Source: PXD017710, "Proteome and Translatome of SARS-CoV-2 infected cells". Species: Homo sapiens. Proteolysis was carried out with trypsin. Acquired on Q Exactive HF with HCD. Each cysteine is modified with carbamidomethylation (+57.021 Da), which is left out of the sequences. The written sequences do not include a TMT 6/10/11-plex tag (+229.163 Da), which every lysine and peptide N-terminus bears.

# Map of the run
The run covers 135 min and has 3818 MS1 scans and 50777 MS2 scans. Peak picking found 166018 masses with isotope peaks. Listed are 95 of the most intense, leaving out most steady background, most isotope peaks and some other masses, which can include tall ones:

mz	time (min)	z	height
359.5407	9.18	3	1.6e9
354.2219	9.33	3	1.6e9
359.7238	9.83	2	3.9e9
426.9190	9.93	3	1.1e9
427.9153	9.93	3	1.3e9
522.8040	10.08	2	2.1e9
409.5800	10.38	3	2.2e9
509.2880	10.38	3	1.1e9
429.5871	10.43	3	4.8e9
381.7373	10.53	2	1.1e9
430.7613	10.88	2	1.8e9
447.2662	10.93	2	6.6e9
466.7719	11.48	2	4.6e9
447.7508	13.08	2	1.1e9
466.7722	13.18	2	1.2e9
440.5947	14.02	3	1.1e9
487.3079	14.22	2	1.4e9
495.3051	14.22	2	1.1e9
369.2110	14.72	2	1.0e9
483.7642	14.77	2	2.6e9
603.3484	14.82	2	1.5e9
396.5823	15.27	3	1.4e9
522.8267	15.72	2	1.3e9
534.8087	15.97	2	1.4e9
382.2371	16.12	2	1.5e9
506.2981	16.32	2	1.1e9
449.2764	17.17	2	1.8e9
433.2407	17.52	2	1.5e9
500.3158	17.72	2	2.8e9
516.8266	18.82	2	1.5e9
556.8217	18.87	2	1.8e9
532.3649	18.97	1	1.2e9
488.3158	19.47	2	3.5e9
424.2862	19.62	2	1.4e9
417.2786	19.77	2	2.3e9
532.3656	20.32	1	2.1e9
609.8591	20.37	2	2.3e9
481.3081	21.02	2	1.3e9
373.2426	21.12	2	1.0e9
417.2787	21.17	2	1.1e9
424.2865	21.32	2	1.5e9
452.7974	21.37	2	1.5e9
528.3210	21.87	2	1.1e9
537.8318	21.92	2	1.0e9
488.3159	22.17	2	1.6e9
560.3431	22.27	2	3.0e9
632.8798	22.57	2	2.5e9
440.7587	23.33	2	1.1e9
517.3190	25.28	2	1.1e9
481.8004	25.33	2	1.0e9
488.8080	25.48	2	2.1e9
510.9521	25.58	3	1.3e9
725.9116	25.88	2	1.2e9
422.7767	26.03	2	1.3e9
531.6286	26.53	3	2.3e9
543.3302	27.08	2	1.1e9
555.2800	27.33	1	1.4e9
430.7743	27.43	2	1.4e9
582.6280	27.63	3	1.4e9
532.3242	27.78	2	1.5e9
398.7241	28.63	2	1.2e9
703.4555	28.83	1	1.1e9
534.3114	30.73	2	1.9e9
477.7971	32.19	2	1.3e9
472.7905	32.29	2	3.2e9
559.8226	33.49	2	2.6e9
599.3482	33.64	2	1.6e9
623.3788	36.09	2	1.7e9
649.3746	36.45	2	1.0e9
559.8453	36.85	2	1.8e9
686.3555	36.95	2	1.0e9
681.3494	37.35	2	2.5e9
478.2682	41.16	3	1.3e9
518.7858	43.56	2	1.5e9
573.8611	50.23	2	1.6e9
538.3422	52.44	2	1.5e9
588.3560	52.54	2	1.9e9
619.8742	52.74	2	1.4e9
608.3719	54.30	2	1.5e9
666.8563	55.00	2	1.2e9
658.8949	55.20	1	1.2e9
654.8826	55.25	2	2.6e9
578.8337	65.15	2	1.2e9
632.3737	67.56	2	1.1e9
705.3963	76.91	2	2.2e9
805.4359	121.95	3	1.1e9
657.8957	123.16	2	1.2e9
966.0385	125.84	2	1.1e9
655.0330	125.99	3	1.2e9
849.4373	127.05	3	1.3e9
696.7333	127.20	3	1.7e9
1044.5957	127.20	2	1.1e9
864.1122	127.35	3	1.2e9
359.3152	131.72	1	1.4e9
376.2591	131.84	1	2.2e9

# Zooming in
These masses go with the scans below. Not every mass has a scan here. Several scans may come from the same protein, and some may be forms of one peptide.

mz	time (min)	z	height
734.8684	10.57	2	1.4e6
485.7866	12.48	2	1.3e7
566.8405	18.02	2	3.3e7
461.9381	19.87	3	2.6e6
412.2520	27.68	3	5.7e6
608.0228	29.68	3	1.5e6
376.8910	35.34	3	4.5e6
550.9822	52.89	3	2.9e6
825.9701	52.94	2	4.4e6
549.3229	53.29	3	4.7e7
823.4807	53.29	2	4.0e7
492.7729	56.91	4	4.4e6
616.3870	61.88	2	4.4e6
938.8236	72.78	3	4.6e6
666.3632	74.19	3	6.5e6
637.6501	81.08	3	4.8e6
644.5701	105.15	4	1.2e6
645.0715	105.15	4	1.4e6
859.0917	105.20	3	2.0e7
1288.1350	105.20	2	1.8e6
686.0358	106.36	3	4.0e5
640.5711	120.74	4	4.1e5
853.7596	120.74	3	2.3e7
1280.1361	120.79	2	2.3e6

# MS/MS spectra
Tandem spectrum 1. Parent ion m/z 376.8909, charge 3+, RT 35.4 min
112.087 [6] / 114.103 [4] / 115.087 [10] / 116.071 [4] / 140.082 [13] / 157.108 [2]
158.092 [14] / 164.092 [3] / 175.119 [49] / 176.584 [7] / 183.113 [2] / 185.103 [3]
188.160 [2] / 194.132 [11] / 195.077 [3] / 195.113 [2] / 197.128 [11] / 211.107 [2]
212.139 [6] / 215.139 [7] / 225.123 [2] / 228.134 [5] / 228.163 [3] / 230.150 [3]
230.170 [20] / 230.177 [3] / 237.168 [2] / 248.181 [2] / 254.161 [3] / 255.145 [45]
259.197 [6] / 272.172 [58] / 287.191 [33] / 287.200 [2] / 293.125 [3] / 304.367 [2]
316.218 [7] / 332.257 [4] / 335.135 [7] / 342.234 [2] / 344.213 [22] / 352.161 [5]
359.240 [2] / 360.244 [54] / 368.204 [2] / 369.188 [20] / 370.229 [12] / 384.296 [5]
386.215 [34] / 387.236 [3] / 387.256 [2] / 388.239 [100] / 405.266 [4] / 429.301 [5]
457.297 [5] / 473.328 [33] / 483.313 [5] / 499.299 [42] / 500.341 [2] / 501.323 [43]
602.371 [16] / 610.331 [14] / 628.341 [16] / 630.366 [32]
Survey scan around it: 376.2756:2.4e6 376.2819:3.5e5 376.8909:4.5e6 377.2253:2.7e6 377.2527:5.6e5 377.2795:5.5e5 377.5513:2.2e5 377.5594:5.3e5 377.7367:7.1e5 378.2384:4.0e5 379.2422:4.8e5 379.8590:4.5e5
Labelled peaks: 175.12 y1 | 272.17 y2 | 386.22 y3 | 499.30 y4 | 628.34 y5 | 287.19 b1 | 388.24 b2 | 501.32 b3 | 630.37 b4 | 157.11 y1-H2O | 158.09 y1-NH3 | 254.16 y2-H2O | 255.15 y2-NH3 | 368.20 y3-H2O | 369.19 y3-NH3 | 610.33 y5-H2O | 370.23 b2-H2O | 483.31 b3-H2O | 259.20 a1 | 360.24 a2 | 473.33 a3 | 602.37 a4 | 197.13 internal TI-H2O | 215.14 internal TI | 228.13 internal IN | 112.09 R-NH3 immonium | 230.17 whole tag
Candidate: GTIEINPR
Confidence: 99%
Lower-ranked matches: n/a

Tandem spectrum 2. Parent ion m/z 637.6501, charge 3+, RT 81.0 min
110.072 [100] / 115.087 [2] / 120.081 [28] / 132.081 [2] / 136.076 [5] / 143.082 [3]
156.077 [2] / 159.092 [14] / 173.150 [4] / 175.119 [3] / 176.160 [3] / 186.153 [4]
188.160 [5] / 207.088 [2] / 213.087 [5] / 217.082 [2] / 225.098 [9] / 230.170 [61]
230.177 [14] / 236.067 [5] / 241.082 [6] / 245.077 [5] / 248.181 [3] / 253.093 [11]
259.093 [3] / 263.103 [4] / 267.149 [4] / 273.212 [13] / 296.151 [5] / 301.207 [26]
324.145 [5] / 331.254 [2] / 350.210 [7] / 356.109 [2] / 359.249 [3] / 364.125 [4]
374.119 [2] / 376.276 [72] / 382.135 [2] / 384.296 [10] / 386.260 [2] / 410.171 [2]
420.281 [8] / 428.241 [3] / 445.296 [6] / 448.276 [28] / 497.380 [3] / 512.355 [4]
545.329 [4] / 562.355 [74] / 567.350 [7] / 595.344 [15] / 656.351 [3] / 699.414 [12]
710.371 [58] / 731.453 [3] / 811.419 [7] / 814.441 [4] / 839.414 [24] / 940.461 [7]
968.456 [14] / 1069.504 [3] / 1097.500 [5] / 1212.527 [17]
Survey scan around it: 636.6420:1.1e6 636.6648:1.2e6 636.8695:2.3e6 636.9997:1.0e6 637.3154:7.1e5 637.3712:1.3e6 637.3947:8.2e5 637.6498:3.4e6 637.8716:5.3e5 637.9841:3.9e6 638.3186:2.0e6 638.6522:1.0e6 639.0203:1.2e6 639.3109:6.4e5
Labelled peaks: 376.28 y1 | 562.36 y2 | 699.41 y3 | 350.21 y3++ | 814.44 y4 | 301.21 b1 | 448.28 b2 | 595.34 b3 | 710.37 b4 | 839.41 b5 | 968.46 b6 | 1097.50 b7 | 1212.53 b8 | 359.25 y1-NH3 | 545.33 y2-NH3 | 273.21 a1 | 420.28 a2 | 567.35 a3 | 811.42 a5 | 940.46 a6 | 1069.50 a7 | 217.08 internal DE-CO | 225.10 internal DH-CO | 241.08 internal EE-H2O | 245.08 internal DE | 253.09 internal DH | 259.09 internal EE | 263.10 internal FD | 296.15 internal HW-CO | 324.15 internal HW | 356.11 internal DEE-H2O | 364.13 internal EDH-H2O | 374.12 internal DEE | 382.14 internal EDH | 410.17 internal FFD | 110.07 H immonium | 120.08 F immonium | 159.09 W immonium | 230.17 whole tag
Candidate: AFFDEEEDHWK
Confidence: 99%
Lower-ranked matches: n/a

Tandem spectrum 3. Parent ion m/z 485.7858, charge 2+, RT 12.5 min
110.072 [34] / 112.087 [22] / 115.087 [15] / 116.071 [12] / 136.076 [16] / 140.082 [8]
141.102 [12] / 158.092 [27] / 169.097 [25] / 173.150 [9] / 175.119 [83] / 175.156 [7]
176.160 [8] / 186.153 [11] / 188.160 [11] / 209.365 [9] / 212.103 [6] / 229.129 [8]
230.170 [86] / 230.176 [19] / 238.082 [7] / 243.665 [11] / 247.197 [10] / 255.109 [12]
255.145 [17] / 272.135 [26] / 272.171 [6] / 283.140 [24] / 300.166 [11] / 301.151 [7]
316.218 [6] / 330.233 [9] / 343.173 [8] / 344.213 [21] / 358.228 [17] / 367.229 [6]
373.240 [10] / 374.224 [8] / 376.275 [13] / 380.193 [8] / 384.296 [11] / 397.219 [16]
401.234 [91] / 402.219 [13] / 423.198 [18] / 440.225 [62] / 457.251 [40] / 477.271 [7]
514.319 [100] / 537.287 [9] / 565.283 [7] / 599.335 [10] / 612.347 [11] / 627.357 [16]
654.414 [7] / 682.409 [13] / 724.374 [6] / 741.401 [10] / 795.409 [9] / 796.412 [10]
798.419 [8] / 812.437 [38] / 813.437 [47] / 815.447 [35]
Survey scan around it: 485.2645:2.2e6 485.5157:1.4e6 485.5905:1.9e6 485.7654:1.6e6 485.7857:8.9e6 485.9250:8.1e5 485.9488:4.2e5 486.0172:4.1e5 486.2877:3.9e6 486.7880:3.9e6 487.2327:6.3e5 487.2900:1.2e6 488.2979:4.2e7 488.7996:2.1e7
Labelled peaks: 175.12 y1 | 457.25 y4 | 229.13 y4++ | 627.36 y6 | 344.21 b1 | 401.23 b2 | 514.32 b3 | 682.41 b5 | 158.09 y1-NH3 | 272.14 y2-NH3 | 343.17 y3-NH3 | 440.23 y4-NH3 | 316.22 a1 | 373.24 a2 | 654.41 a5 | 477.27 parent-NH3++ | 141.10 internal PA-CO | 169.10 internal PA | 283.14 internal PAN | 112.09 R-NH3 immonium | 230.17 whole tag
Candidate: NGIPANR
Confidence: 98%
Lower-ranked matches: n/a

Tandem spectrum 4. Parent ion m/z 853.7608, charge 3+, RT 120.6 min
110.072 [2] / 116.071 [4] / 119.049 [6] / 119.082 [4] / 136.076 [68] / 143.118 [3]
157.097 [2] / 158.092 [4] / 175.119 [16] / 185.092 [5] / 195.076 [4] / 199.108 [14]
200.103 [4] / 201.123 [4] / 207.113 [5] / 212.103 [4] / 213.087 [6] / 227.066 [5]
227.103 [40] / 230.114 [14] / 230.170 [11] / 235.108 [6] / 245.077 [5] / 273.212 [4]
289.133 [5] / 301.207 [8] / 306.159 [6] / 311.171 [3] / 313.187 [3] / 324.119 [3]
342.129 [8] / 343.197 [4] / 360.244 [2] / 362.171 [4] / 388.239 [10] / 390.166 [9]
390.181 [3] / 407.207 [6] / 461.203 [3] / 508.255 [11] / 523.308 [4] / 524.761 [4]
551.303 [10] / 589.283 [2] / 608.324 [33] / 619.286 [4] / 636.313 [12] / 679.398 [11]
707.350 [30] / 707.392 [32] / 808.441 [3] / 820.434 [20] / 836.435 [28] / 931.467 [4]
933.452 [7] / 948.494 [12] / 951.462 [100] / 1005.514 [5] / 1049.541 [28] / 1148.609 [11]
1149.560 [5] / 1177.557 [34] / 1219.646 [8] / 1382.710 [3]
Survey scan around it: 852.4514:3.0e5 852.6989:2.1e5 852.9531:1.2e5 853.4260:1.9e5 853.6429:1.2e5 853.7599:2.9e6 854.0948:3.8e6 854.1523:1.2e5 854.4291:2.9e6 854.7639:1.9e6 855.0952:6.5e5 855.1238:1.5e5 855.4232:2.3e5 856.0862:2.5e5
Labelled peaks: 175.12 y1 | 306.16 y2 | 407.21 y3 | 508.26 y4 | 636.31 y5 | 707.35 y6 | 820.43 y7 | 948.49 y8 | 1049.54 y9 | 1148.61 y10 | 1219.65 y11 | 1382.71 y12 | 301.21 b1 | 388.24 b2 | 551.30 b3 | 608.32 b4 | 707.39 b5 | 836.44 b6 | 951.46 b7 | 1177.56 b9 | 158.09 y1-NH3 | 289.13 y2-NH3 | 390.18 y3-NH3 | 619.29 y5-NH3 | 931.47 y8-NH3 | 933.45 b7-H2O | 273.21 a1 | 360.24 a2 | 523.31 a3 | 679.40 a5 | 808.44 a6 | 1149.56 a9 | 157.10 internal GV | 185.09 internal DP-CO | 199.11 internal PE-CO | 200.10 internal AQ | 201.12 internal VT | 207.11 internal YA-CO | 212.10 internal TQ-H2O | 213.09 internal DP | 227.07 internal ED-H2O | 227.10 internal PE | 230.11 internal TQ | 235.11 internal YA | 245.08 internal ED | 313.19 internal QLA | 324.12 internal EDP-H2O | 342.13 internal EDP | 343.20 internal TQL | 390.17 internal PEY | 461.20 internal PEYA | 136.08 Y immonium | 230.17 whole tag
Candidate: ASYGVEDPEYAVTQLAQTTMR
Confidence: 99%
Lower-ranked matches: n/a

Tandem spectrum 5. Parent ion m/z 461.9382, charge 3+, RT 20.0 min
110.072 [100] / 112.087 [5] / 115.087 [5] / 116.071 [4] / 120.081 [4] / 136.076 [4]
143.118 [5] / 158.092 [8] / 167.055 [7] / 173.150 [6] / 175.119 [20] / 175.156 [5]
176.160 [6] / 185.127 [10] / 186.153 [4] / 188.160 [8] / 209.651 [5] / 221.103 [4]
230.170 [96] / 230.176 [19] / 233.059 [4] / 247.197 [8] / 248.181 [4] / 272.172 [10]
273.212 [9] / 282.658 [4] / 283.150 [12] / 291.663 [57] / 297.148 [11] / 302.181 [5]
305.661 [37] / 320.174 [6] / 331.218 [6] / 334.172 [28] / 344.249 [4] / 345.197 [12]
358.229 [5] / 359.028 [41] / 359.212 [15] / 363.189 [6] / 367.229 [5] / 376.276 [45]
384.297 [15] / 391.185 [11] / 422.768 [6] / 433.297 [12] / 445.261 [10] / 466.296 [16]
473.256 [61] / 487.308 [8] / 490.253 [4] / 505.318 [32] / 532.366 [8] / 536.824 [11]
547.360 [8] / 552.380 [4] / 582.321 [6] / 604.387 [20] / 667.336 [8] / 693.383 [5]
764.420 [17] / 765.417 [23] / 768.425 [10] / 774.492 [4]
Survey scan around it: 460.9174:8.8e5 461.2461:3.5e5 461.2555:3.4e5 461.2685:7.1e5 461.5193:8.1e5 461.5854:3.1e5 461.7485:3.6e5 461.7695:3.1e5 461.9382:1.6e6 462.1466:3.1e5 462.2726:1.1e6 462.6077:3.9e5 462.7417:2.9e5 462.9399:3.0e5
Labelled peaks: 376.28 y1 | 505.32 y2 | 604.39 y3 | 774.49 y5 | 359.21 b1 | 473.26 b2 | 305.66 b3++ | 667.34 b4 | 334.17 b4++ | 487.31 y2-H2O | 297.15 b3-NH3++ | 331.22 a1 | 445.26 a2 | 582.32 a3 | 110.07 H immonium | 230.17 whole tag
Candidate: ENHGLVEK
Confidence: 99%
Lower-ranked matches: n/a

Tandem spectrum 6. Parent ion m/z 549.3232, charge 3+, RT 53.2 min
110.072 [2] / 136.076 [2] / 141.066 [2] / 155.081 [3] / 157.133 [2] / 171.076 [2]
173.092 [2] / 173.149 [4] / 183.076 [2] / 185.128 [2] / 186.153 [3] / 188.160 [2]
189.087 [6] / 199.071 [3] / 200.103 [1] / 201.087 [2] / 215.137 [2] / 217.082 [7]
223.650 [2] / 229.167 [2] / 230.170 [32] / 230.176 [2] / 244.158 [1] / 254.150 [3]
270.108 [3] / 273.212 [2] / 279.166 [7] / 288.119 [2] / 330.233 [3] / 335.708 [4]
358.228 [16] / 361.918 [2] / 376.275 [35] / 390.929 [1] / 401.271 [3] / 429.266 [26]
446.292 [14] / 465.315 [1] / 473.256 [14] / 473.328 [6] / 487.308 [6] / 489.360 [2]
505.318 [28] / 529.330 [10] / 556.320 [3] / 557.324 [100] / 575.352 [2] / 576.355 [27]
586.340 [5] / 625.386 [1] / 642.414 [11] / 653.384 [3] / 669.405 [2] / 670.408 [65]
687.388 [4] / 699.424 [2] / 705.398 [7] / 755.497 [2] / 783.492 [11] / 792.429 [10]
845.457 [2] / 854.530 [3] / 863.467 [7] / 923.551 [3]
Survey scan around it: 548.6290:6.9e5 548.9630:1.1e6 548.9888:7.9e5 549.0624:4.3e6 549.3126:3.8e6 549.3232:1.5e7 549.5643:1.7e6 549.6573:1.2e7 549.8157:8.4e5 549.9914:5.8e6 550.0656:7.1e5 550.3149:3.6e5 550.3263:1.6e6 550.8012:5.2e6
Labelled peaks: 376.28 y1 | 505.32 y2 | 576.36 y3 | 705.40 y4 | 792.43 y5 | 863.47 y6 | 358.23 b1 | 429.27 b2 | 557.32 b3 | 670.41 b4 | 783.49 b5 | 854.53 b6 | 487.31 y2-H2O | 244.16 y2-H2O++ | 687.39 y4-H2O | 845.46 y6-H2O | 653.38 b4-NH3 | 923.55 b7-H2O | 330.23 a1 | 401.27 a2 | 529.33 a3 | 642.41 a4 | 755.50 a5 | 157.13 internal LA-CO | 173.09 internal EA-CO | 183.08 internal EA-H2O | 185.13 internal LA | 189.09 internal SE-CO | 199.07 internal SE-H2O | 200.10 internal AQ | 201.09 internal EA | 217.08 internal SE | 270.11 internal ASE-H2O | 288.12 internal ASE | 230.17 whole tag
Candidate: QAQILASEAEK
Confidence: 99%
Lower-ranked matches: n/a

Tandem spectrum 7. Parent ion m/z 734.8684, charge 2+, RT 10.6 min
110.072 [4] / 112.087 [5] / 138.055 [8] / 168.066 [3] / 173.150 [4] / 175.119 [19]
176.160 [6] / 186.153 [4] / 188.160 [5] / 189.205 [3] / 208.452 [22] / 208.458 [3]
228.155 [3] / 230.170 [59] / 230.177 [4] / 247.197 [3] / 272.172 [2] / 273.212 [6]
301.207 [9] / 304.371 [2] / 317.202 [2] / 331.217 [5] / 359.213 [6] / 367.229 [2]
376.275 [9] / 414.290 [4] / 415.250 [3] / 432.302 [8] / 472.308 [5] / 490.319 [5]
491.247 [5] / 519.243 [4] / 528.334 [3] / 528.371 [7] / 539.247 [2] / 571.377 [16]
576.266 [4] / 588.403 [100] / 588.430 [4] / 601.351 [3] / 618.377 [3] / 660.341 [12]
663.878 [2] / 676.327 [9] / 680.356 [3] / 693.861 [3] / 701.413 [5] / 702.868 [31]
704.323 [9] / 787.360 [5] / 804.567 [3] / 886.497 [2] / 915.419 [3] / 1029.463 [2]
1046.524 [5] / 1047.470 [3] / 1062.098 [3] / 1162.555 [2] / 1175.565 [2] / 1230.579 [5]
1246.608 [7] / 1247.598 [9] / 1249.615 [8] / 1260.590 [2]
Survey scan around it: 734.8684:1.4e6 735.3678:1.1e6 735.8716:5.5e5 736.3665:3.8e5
Labelled peaks: 376.28 y1 | 490.32 y2 | 618.38 y3 | 359.21 b1 | 519.24 b2 | 576.27 b3 | 704.32 b4 | 472.31 y2-H2O | 601.35 y3-NH3 | 701.41 y4-CH4SO | 886.50 y6-CH4SO | 1046.52 y7-CH4SO | 787.36 b5-CH4SO | 915.42 b6-CH4SO | 1029.46 b7-CH4SO | 331.22 a1 | 491.25 a2 | 676.33 a4 | 702.87 parent-CH4SO++ | 230.17 whole tag
Candidate: ECGQM[Oxidation]QNK
Confidence: 90%
Lower-ranked matches: n/a

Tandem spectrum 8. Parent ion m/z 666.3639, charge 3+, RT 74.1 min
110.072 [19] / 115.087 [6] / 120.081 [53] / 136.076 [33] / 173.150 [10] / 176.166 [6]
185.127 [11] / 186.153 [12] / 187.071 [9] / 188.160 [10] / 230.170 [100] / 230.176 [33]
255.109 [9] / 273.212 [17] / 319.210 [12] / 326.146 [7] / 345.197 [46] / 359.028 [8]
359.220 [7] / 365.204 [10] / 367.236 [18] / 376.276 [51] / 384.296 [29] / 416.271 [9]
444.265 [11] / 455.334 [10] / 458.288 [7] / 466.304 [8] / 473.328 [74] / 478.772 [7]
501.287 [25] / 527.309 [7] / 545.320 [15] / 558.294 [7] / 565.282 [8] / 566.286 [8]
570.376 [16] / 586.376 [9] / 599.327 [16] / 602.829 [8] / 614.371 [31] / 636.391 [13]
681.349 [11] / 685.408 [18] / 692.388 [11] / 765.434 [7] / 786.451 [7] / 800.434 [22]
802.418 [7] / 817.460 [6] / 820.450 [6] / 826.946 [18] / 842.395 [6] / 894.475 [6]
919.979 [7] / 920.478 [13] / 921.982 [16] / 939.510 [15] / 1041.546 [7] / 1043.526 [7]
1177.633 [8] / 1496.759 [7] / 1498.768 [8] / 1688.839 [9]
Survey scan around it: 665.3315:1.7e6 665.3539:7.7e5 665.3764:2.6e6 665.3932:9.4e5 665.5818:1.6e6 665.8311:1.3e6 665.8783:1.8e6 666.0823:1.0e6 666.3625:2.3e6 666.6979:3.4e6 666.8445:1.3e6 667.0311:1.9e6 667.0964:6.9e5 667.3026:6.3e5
Labelled peaks: 376.28 y1 | 473.33 y2 | 636.39 y3 | 765.43 y4 | 894.48 y5 | 1041.55 y6 | 599.33 y7++ | 826.95 y12++ | 345.20 b1 | 444.27 b2 | 501.29 b3 | 614.37 b4 | 685.41 b5 | 800.43 b6 | 478.77 b7++ | 681.35 b10++ | 939.51 b7-NH3 | 416.27 a2 | 586.38 a4 | 185.13 internal LA | 187.07 internal AD | 120.08 F immonium | 136.08 Y immonium | 230.17 whole tag
Candidate: DVGLADRFEEYPK
Confidence: 99%
Lower-ranked matches: n/a

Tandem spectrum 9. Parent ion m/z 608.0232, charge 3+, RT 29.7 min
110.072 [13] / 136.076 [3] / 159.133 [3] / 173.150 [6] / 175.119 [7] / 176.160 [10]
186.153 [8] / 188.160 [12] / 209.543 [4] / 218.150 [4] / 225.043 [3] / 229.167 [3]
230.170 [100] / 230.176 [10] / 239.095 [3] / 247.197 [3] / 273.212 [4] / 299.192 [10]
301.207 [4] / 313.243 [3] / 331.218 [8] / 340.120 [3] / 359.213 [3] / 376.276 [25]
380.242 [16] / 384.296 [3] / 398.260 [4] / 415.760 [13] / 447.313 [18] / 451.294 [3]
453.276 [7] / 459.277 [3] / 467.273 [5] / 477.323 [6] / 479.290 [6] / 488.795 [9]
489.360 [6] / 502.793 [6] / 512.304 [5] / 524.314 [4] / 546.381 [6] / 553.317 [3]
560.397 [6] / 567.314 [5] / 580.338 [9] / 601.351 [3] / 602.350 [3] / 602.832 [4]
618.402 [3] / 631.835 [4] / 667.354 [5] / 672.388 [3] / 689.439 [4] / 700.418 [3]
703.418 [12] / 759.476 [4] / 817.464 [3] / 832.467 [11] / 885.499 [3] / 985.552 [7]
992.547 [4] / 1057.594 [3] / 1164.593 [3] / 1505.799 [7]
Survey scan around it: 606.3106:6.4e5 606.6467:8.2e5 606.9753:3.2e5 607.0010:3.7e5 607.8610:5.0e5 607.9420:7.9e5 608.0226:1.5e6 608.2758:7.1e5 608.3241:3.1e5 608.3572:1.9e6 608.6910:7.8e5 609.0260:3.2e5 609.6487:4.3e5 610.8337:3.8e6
Labelled peaks: 376.28 y1 | 489.36 y2 | 560.40 y3 | 689.44 y4 | 301.21 b1 | 273.21 a1 | 602.35 parent-NH3+++ | 230.17 whole tag
Candidate: AAEFLQMLEAIK
Confidence: 90%
Lower-ranked matches: n/a

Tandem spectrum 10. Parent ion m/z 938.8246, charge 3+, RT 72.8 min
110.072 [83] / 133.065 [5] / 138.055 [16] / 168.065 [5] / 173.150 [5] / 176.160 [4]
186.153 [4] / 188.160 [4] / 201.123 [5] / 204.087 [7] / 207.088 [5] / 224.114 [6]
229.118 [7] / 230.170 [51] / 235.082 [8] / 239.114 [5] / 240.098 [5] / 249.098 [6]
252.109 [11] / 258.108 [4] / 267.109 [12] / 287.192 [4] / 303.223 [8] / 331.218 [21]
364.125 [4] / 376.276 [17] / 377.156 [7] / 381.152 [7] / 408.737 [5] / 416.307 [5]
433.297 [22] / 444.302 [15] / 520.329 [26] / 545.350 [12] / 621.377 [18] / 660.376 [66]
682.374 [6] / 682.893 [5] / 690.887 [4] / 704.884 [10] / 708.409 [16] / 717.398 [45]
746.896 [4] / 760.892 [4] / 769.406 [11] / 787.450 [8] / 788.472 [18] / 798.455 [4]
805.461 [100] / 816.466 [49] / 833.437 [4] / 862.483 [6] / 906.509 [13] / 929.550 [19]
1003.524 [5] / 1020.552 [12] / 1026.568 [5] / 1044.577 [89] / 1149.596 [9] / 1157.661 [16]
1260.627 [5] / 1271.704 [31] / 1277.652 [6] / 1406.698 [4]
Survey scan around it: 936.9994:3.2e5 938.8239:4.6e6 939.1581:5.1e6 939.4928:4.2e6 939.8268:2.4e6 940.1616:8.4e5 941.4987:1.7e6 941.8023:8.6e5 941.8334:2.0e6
Labelled peaks: 376.28 y1 | 433.30 y2 | 520.33 y3 | 621.38 y4 | 708.41 y5 | 805.46 y6 | 906.51 y7 | 1020.55 y8 | 1149.60 y9 | 1277.65 y10 | 1406.70 y11 | 331.22 b1 | 444.30 b2 | 545.35 b3 | 660.38 b4 | 717.40 b5 | 816.47 b6 | 929.55 b7 | 1044.58 b8 | 1157.66 b9 | 1271.70 b10 | 704.88 b11++ | 769.41 b12++ | 833.44 b13++ | 787.45 y6-H2O | 1003.52 y8-NH3 | 1260.63 y10-NH3 | 798.46 b6-H2O | 1026.57 b8-H2O | 760.89 b12-NH3++ | 303.22 a1 | 416.31 a2 | 788.47 a6 | 201.12 internal LD-CO | 224.11 internal NH-CO | 229.12 internal LD | 239.11 internal HE-CO | 240.10 internal EQ-H2O | 249.10 internal HE-H2O | 252.11 internal NH | 258.11 internal EQ | 267.11 internal HE | 381.15 internal NHE | 110.07 H immonium | 230.17 whole tag
Candidate: TLTDGVLDINHEQENTPSTSGK
Confidence: 99%
Lower-ranked matches: n/a

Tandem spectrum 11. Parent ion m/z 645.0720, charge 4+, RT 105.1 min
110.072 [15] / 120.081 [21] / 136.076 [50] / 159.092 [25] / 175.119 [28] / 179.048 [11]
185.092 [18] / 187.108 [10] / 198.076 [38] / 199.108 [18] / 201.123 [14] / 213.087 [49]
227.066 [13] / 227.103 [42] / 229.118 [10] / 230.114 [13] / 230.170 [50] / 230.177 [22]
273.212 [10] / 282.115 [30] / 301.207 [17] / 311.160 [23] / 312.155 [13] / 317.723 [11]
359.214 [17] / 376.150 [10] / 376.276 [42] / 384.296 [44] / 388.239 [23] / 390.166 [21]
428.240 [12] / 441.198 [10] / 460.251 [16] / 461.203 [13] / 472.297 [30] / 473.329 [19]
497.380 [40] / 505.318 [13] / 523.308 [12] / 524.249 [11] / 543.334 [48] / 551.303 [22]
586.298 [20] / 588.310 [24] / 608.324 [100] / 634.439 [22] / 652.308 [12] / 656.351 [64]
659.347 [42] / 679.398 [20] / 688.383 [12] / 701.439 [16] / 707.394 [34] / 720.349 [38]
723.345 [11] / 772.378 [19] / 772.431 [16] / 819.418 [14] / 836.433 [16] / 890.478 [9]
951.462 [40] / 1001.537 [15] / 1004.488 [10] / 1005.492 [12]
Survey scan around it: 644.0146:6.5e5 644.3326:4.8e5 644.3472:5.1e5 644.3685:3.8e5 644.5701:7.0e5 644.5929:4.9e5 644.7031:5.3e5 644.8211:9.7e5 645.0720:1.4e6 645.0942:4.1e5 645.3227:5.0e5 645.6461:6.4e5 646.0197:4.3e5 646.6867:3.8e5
Labelled peaks: 175.12 y1 | 524.25 y4 | 652.31 y5 | 723.35 y6 | 301.21 b1 | 388.24 b2 | 551.30 b3 | 608.32 b4 | 707.39 b5 | 836.43 b6 | 951.46 b7 | 460.25 y4-CH4SO | 588.31 y5-CH4SO | 659.35 y6-CH4SO | 772.43 y7-CH4SO | 1001.54 y9-CH4SO | 273.21 a1 | 523.31 a3 | 679.40 a5 | 390.17 internal PEY | 441.20 internal VEDP | 461.20 internal PEYA | 136.08 Y immonium | 230.17 whole tag
Candidate: ASYGVEDPEYAVTQLAQTTM[Oxidation]R selected as M+2
Confidence: 99%
Lower-ranked matches: n/a

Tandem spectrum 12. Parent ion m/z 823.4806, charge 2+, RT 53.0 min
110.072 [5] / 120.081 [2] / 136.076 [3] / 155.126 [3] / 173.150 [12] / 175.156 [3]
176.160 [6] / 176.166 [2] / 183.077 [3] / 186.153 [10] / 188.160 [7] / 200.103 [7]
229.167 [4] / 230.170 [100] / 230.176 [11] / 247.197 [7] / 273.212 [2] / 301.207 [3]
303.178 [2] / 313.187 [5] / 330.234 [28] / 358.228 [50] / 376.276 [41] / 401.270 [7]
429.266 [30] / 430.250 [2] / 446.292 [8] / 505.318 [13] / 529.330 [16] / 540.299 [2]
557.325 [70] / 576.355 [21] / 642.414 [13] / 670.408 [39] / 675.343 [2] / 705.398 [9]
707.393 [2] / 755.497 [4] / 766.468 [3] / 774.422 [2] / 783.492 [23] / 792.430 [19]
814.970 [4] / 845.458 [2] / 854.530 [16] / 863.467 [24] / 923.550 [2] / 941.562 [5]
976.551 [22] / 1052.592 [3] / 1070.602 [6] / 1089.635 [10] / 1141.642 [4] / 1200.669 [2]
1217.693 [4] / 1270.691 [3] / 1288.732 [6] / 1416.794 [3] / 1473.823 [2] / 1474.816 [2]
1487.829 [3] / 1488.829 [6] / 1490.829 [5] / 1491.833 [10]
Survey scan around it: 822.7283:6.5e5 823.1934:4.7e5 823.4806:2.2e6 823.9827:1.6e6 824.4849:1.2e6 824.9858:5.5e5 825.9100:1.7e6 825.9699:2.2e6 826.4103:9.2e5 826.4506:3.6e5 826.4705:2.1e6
The same neutral mass as scan 6, at another charge and at about the same time. The peaks in common include scan 6's b5, b6, y1, y2, y3, y4, y5 and y6.
Labelled peaks: 376.28 y1 | 505.32 y2 | 576.36 y3 | 705.40 y4 | 792.43 y5 | 863.47 y6 | 976.55 y7 | 1089.64 y8 | 1217.69 y9 | 1288.73 y10 | 358.23 b1 | 429.27 b2 | 557.33 b3 | 670.41 b4 | 783.49 b5 | 854.53 b6 | 941.56 b7 | 1070.60 b8 | 1141.64 b9 | 1270.69 b10 | 774.42 y5-H2O | 845.46 y6-H2O | 1200.67 y9-NH3 | 540.30 b3-NH3 | 766.47 b5-NH3 | 923.55 b7-H2O | 1052.59 b8-H2O | 330.23 a1 | 401.27 a2 | 529.33 a3 | 642.41 a4 | 755.50 a5 | 814.97 parent-NH3++ | 200.10 internal AQ | 313.19 internal AQI | 230.17 whole tag
Candidate: QAQILASEAEK
Confidence: 99%
Lower-ranked matches: n/a

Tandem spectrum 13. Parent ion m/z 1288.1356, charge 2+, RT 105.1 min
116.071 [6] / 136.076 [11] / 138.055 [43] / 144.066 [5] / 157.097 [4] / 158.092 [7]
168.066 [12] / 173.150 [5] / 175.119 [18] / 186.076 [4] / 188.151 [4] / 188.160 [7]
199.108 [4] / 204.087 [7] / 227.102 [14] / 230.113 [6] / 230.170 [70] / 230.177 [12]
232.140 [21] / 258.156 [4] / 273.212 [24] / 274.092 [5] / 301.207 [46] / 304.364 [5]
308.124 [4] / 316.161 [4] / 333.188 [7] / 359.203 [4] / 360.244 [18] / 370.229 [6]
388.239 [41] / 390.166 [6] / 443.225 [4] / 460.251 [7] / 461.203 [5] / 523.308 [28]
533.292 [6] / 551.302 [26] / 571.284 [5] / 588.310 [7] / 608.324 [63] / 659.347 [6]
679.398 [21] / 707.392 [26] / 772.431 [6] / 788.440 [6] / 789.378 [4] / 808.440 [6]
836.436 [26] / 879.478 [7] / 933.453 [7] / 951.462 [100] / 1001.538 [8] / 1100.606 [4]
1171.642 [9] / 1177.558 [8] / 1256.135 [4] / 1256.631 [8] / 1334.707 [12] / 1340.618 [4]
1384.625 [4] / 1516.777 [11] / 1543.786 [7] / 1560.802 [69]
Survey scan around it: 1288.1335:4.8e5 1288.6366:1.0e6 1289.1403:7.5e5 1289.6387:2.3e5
Compared with scan 4, the neutral mass is about 16.00 Da heavier. Recurring here: that scan's b2, b3, b4, b5, b6, b7, b9 and y1.
Labelled peaks: 175.12 y1 | 301.21 b1 | 388.24 b2 | 551.30 b3 | 608.32 b4 | 707.39 b5 | 836.44 b6 | 951.46 b7 | 1177.56 b9 | 1340.62 b10 | 158.09 y1-NH3 | 258.16 y2-CH4SO | 359.20 y3-CH4SO | 460.25 y4-CH4SO | 588.31 y5-CH4SO | 659.35 y6-CH4SO | 772.43 y7-CH4SO | 1001.54 y9-CH4SO | 1100.61 y10-CH4SO | 1171.64 y11-CH4SO | 1334.71 y12-CH4SO | 1560.80 y14-CH4SO | 370.23 b2-H2O | 533.29 b3-H2O | 933.45 b7-H2O | 273.21 a1 | 360.24 a2 | 523.31 a3 | 679.40 a5 | 808.44 a6 | 1256.14 parent-CH4SO++ | 157.10 internal GV | 199.11 internal PE-CO | 227.10 internal PE | 230.11 internal TQ | 308.12 internal SYG | 390.17 internal PEY | 461.20 internal PEYA | 136.08 Y immonium | 230.17 whole tag | 1256.63 parent-CH4SO++ isotope
Candidate: ASYGVEDPEYAVTQLAQTTM[Oxidation]R
Confidence: 99%
Lower-ranked matches: n/a

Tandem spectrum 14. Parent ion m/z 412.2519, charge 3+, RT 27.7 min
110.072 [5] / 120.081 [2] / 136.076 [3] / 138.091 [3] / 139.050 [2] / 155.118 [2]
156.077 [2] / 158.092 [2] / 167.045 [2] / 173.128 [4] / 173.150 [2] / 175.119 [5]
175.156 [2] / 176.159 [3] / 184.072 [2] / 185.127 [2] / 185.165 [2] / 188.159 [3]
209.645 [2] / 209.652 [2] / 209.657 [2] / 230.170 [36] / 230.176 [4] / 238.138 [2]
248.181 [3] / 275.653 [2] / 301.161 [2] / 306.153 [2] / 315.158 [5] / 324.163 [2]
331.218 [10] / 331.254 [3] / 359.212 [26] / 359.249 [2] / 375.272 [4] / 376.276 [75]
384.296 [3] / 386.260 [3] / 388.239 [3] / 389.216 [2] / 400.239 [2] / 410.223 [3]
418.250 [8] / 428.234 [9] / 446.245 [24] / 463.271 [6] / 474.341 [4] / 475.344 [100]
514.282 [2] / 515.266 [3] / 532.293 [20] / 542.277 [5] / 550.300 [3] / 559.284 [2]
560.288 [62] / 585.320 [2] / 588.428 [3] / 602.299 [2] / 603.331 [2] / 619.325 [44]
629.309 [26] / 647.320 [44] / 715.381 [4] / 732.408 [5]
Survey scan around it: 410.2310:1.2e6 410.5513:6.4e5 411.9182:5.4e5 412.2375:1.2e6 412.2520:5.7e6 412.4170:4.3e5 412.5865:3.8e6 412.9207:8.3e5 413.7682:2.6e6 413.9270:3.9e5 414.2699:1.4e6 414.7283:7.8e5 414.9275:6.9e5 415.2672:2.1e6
Labelled peaks: 376.28 y1 | 475.34 y2 | 588.43 y3 | 359.21 b1 | 446.25 b2 | 560.29 b3 | 647.32 b4 | 359.25 y1-NH3 | 428.23 b2-H2O | 542.28 b3-H2O | 629.31 b4-H2O | 331.22 a1 | 418.25 a2 | 532.29 a3 | 619.33 a4 | 230.17 whole tag
Candidate: ESNSIVK
Confidence: 90%
Lower-ranked matches: n/a

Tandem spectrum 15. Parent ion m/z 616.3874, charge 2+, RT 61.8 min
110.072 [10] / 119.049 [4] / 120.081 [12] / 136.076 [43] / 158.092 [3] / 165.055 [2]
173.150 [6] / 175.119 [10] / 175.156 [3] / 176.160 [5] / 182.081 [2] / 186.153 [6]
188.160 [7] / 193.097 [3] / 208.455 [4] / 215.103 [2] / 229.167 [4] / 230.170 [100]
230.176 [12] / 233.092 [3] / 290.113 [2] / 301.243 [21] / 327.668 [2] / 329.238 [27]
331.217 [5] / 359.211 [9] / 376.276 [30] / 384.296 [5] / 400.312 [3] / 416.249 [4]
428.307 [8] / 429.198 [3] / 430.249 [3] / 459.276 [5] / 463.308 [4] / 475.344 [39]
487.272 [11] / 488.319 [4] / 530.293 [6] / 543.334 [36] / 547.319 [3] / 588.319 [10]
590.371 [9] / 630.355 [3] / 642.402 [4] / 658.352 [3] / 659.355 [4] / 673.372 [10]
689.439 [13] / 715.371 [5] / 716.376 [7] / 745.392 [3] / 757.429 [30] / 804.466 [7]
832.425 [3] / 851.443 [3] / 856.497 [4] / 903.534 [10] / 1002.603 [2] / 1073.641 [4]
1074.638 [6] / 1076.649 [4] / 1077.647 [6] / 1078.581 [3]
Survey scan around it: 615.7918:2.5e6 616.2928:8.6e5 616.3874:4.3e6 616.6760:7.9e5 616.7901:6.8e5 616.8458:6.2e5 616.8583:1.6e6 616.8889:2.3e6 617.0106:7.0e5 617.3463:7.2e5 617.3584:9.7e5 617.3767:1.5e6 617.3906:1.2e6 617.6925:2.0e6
Labelled peaks: 376.28 y1 | 475.34 y2 | 590.37 y3 | 689.44 y4 | 804.47 y5 | 903.53 y6 | 329.24 b1 | 428.31 b2 | 543.33 b3 | 642.40 b4 | 757.43 b5 | 856.50 b6 | 301.24 a1 | 400.31 a2 | 429.20 internal VDVD | 230.17 whole tag
Candidate: VVDVDVK
Confidence: 99%
Lower-ranked matches: n/a

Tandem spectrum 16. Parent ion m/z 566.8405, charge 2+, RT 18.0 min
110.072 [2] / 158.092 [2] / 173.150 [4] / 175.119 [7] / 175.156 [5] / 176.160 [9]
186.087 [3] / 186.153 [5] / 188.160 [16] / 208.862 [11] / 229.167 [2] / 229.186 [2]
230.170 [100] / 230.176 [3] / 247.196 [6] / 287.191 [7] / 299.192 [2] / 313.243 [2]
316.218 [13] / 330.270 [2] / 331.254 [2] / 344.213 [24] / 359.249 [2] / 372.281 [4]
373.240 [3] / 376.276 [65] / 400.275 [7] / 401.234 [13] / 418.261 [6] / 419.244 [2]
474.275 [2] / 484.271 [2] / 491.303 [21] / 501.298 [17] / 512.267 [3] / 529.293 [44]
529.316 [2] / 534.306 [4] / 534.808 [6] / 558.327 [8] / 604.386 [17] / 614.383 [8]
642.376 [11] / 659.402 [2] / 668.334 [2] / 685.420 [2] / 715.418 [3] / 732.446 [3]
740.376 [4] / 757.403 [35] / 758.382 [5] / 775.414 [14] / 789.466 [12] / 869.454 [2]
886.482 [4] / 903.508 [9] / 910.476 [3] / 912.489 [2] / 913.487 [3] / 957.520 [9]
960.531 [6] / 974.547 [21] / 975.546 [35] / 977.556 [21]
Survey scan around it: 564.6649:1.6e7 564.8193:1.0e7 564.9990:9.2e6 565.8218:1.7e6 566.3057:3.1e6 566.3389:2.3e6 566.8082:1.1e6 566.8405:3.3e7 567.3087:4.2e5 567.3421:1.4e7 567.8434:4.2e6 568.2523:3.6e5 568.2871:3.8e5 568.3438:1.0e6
Labelled peaks: 376.28 y1 | 491.30 y2 | 604.39 y3 | 732.45 y5 | 789.47 y6 | 344.21 b1 | 401.23 b2 | 529.29 b4 | 642.38 b5 | 757.40 b6 | 359.25 y1-NH3 | 474.28 y2-NH3 | 715.42 y5-NH3 | 512.27 b4-NH3 | 740.38 b6-NH3 | 316.22 a1 | 373.24 a2 | 501.30 a4 | 614.38 a5 | 558.33 parent-NH3++ | 186.09 internal GGA | 230.17 whole tag
Candidate: NGGAIDK
Confidence: 98%
Lower-ranked matches: n/a

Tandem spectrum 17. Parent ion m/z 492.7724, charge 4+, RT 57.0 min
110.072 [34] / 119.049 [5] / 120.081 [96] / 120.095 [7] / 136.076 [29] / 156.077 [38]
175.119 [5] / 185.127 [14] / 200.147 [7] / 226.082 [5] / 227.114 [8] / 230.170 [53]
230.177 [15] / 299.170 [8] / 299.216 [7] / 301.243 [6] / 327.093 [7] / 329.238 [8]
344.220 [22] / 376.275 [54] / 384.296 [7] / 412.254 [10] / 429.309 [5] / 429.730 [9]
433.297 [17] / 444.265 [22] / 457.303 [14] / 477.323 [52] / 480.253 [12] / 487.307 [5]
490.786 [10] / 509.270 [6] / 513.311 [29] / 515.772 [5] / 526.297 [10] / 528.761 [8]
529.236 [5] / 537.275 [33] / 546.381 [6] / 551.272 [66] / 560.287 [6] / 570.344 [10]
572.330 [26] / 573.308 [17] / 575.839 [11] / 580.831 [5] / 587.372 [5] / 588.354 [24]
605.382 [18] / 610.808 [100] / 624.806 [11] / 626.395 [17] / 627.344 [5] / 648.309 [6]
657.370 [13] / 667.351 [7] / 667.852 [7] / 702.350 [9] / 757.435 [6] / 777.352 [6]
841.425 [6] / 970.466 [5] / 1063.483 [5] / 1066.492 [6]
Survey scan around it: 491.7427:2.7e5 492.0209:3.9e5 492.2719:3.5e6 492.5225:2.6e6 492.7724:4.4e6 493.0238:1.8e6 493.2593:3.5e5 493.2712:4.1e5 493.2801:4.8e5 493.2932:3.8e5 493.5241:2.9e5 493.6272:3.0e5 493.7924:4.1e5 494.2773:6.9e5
Labelled peaks: 376.28 y1 | 477.32 y2 | 605.38 y3 | 329.24 b1 | 444.27 b2 | 573.31 b3 | 702.35 b4 | 429.73 b5++ | 551.27 b7++ | 624.81 b8++ | 587.37 y3-H2O | 588.35 y3-NH3 | 841.43 b5-NH3 | 970.47 b6-NH3 | 301.24 a1 | 529.24 internal EREN | 120.08 F immonium | 230.17 whole tag
Candidate: VDEERENFLQTK selected as M+2
Confidence: 99%
Lower-ranked matches: n/a

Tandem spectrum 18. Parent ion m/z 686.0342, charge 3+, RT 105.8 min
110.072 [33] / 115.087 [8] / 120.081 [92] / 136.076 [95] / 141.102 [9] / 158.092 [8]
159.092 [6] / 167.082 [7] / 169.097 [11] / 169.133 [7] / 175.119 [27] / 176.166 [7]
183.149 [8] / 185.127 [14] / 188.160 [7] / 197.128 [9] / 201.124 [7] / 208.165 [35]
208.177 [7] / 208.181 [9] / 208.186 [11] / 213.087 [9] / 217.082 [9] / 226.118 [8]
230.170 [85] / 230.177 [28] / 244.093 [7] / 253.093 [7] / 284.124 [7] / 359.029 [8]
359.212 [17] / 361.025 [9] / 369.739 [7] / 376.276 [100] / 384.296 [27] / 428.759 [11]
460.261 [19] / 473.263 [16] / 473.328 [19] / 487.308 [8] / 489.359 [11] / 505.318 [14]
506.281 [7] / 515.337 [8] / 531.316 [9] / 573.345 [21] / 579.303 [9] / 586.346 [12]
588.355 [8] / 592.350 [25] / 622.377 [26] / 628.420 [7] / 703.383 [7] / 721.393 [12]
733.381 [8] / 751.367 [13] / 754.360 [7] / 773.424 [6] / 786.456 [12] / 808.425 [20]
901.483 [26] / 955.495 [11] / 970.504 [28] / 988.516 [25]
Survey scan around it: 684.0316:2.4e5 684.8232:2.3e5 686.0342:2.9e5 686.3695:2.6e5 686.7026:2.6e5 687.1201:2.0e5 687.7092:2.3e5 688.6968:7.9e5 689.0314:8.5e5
Labelled peaks: 376.28 y1 | 505.32 y2 | 592.35 y3 | 721.39 y4 | 808.43 y5 | 955.50 y6 | 359.21 b1 | 460.26 b2 | 573.35 b3 | 786.46 b5 | 901.48 b6 | 988.52 b7 | 487.31 y2-H2O | 703.38 y4-H2O | 970.50 b7-H2O | 120.08 F immonium | 230.17 whole tag
Candidate: ETLNVDSIFSESEK
Confidence: 99%
Lower-ranked matches: n/a

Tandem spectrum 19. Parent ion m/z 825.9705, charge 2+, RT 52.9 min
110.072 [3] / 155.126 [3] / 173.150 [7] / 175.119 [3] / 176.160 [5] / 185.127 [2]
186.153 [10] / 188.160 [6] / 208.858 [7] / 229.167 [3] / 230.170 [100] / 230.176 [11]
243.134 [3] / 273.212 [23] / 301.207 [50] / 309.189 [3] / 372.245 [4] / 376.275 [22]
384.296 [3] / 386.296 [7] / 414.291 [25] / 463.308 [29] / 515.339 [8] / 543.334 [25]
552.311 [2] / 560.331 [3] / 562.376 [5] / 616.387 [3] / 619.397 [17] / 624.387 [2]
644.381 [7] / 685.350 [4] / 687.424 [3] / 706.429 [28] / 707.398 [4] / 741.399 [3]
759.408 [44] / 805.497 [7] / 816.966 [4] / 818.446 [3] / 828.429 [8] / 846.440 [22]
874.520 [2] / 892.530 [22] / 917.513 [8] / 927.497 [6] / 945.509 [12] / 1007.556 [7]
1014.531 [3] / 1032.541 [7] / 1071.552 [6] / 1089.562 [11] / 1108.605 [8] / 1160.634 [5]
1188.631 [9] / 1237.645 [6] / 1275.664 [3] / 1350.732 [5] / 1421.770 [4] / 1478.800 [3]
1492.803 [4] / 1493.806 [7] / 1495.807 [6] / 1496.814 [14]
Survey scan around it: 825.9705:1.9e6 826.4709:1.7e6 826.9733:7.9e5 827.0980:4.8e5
Labelled peaks: 376.28 y1 | 463.31 y2 | 562.38 y3 | 619.40 y4 | 706.43 y5 | 805.50 y6 | 892.53 y7 | 1007.56 y8 | 1108.61 y9 | 1237.65 y10 | 1350.73 y11 | 301.21 b1 | 414.29 b2 | 543.33 b3 | 644.38 b4 | 759.41 b5 | 846.44 b6 | 945.51 b7 | 1032.54 b8 | 1089.56 b9 | 1188.63 b10 | 1275.66 b11 | 874.52 y7-H2O | 741.40 b5-H2O | 828.43 b6-H2O | 927.50 b7-H2O | 1014.53 b8-H2O | 1071.55 b9-H2O | 273.21 a1 | 386.30 a2 | 515.34 a3 | 616.39 a4 | 818.45 a6 | 917.51 a7 | 1160.63 a10 | 816.97 parent-H2O++ | 243.13 internal LE | 230.17 whole tag
Candidate: ALETDSVSGVSK
Confidence: 99%
Lower-ranked matches: n/a

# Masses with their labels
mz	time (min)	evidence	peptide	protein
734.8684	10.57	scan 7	ECGQM[Oxidation]QNK	UBXN7
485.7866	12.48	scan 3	NGIPANR	LYPLA2
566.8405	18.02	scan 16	NGGAIDK	UBXN7
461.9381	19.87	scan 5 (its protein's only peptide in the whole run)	ENHGLVEK	MYO5C (rests on one peptide)
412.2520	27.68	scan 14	ESNSIVK	COPB2
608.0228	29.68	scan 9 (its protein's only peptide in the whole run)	AAEFLQMLEAIK	ZNF131 (rests on one peptide)
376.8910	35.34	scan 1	GTIEINPR	CRYZ
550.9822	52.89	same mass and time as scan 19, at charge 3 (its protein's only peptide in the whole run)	ALETDSVSGVSK	SUZ12 (rests on one peptide)
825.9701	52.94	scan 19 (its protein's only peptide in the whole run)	ALETDSVSGVSK	SUZ12 (rests on one peptide)
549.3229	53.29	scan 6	QAQILASEAEK	STOML2
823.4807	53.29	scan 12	QAQILASEAEK	STOML2
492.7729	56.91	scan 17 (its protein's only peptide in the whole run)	VDEERENFLQTK selected as M+2	MRPL1 (rests on one peptide)
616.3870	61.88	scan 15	VVDVDVK	KIF3B
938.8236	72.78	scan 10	TLTDGVLDINHEQENTPSTSGK	PPFIA1
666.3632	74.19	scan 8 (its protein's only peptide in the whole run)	DVGLADRFEEYPK	METTL14 (rests on one peptide)
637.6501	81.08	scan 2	AFFDEEEDHWK	KIF3B
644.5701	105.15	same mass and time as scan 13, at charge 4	ASYGVEDPEYAVTQLAQTTM[Oxidation]R	STOML2
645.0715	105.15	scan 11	ASYGVEDPEYAVTQLAQTTM[Oxidation]R selected as M+2	STOML2
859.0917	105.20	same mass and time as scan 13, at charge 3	ASYGVEDPEYAVTQLAQTTM[Oxidation]R	STOML2
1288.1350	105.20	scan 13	ASYGVEDPEYAVTQLAQTTM[Oxidation]R	STOML2
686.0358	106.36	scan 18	ETLNVDSIFSESEK	USP53
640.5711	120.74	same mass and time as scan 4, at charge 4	ASYGVEDPEYAVTQLAQTTMR	STOML2
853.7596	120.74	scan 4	ASYGVEDPEYAVTQLAQTTMR	STOML2
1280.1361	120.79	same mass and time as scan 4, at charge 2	ASYGVEDPEYAVTQLAQTTMR	STOML2

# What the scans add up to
- Scans 2 and 15: 2 peptides of Kinesin-like protein KIF3B (KIF3B, O15066). These scans cover residues 31-37 and 603-613 of its 747 residues.
- Scans 4, 6, 11, 12 and 13: 2 peptides of Stomatin-like protein 2, mitochondrial (STOML2, Q9UJZ1). These scans cover residues 115-135 and 223-233 of its 356 residues.
- Scans 7 and 16: 2 peptides of UBX domain-containing protein 7 (UBXN7, O94888). These scans cover residues 127-133 and 159-166 of its 489 residues.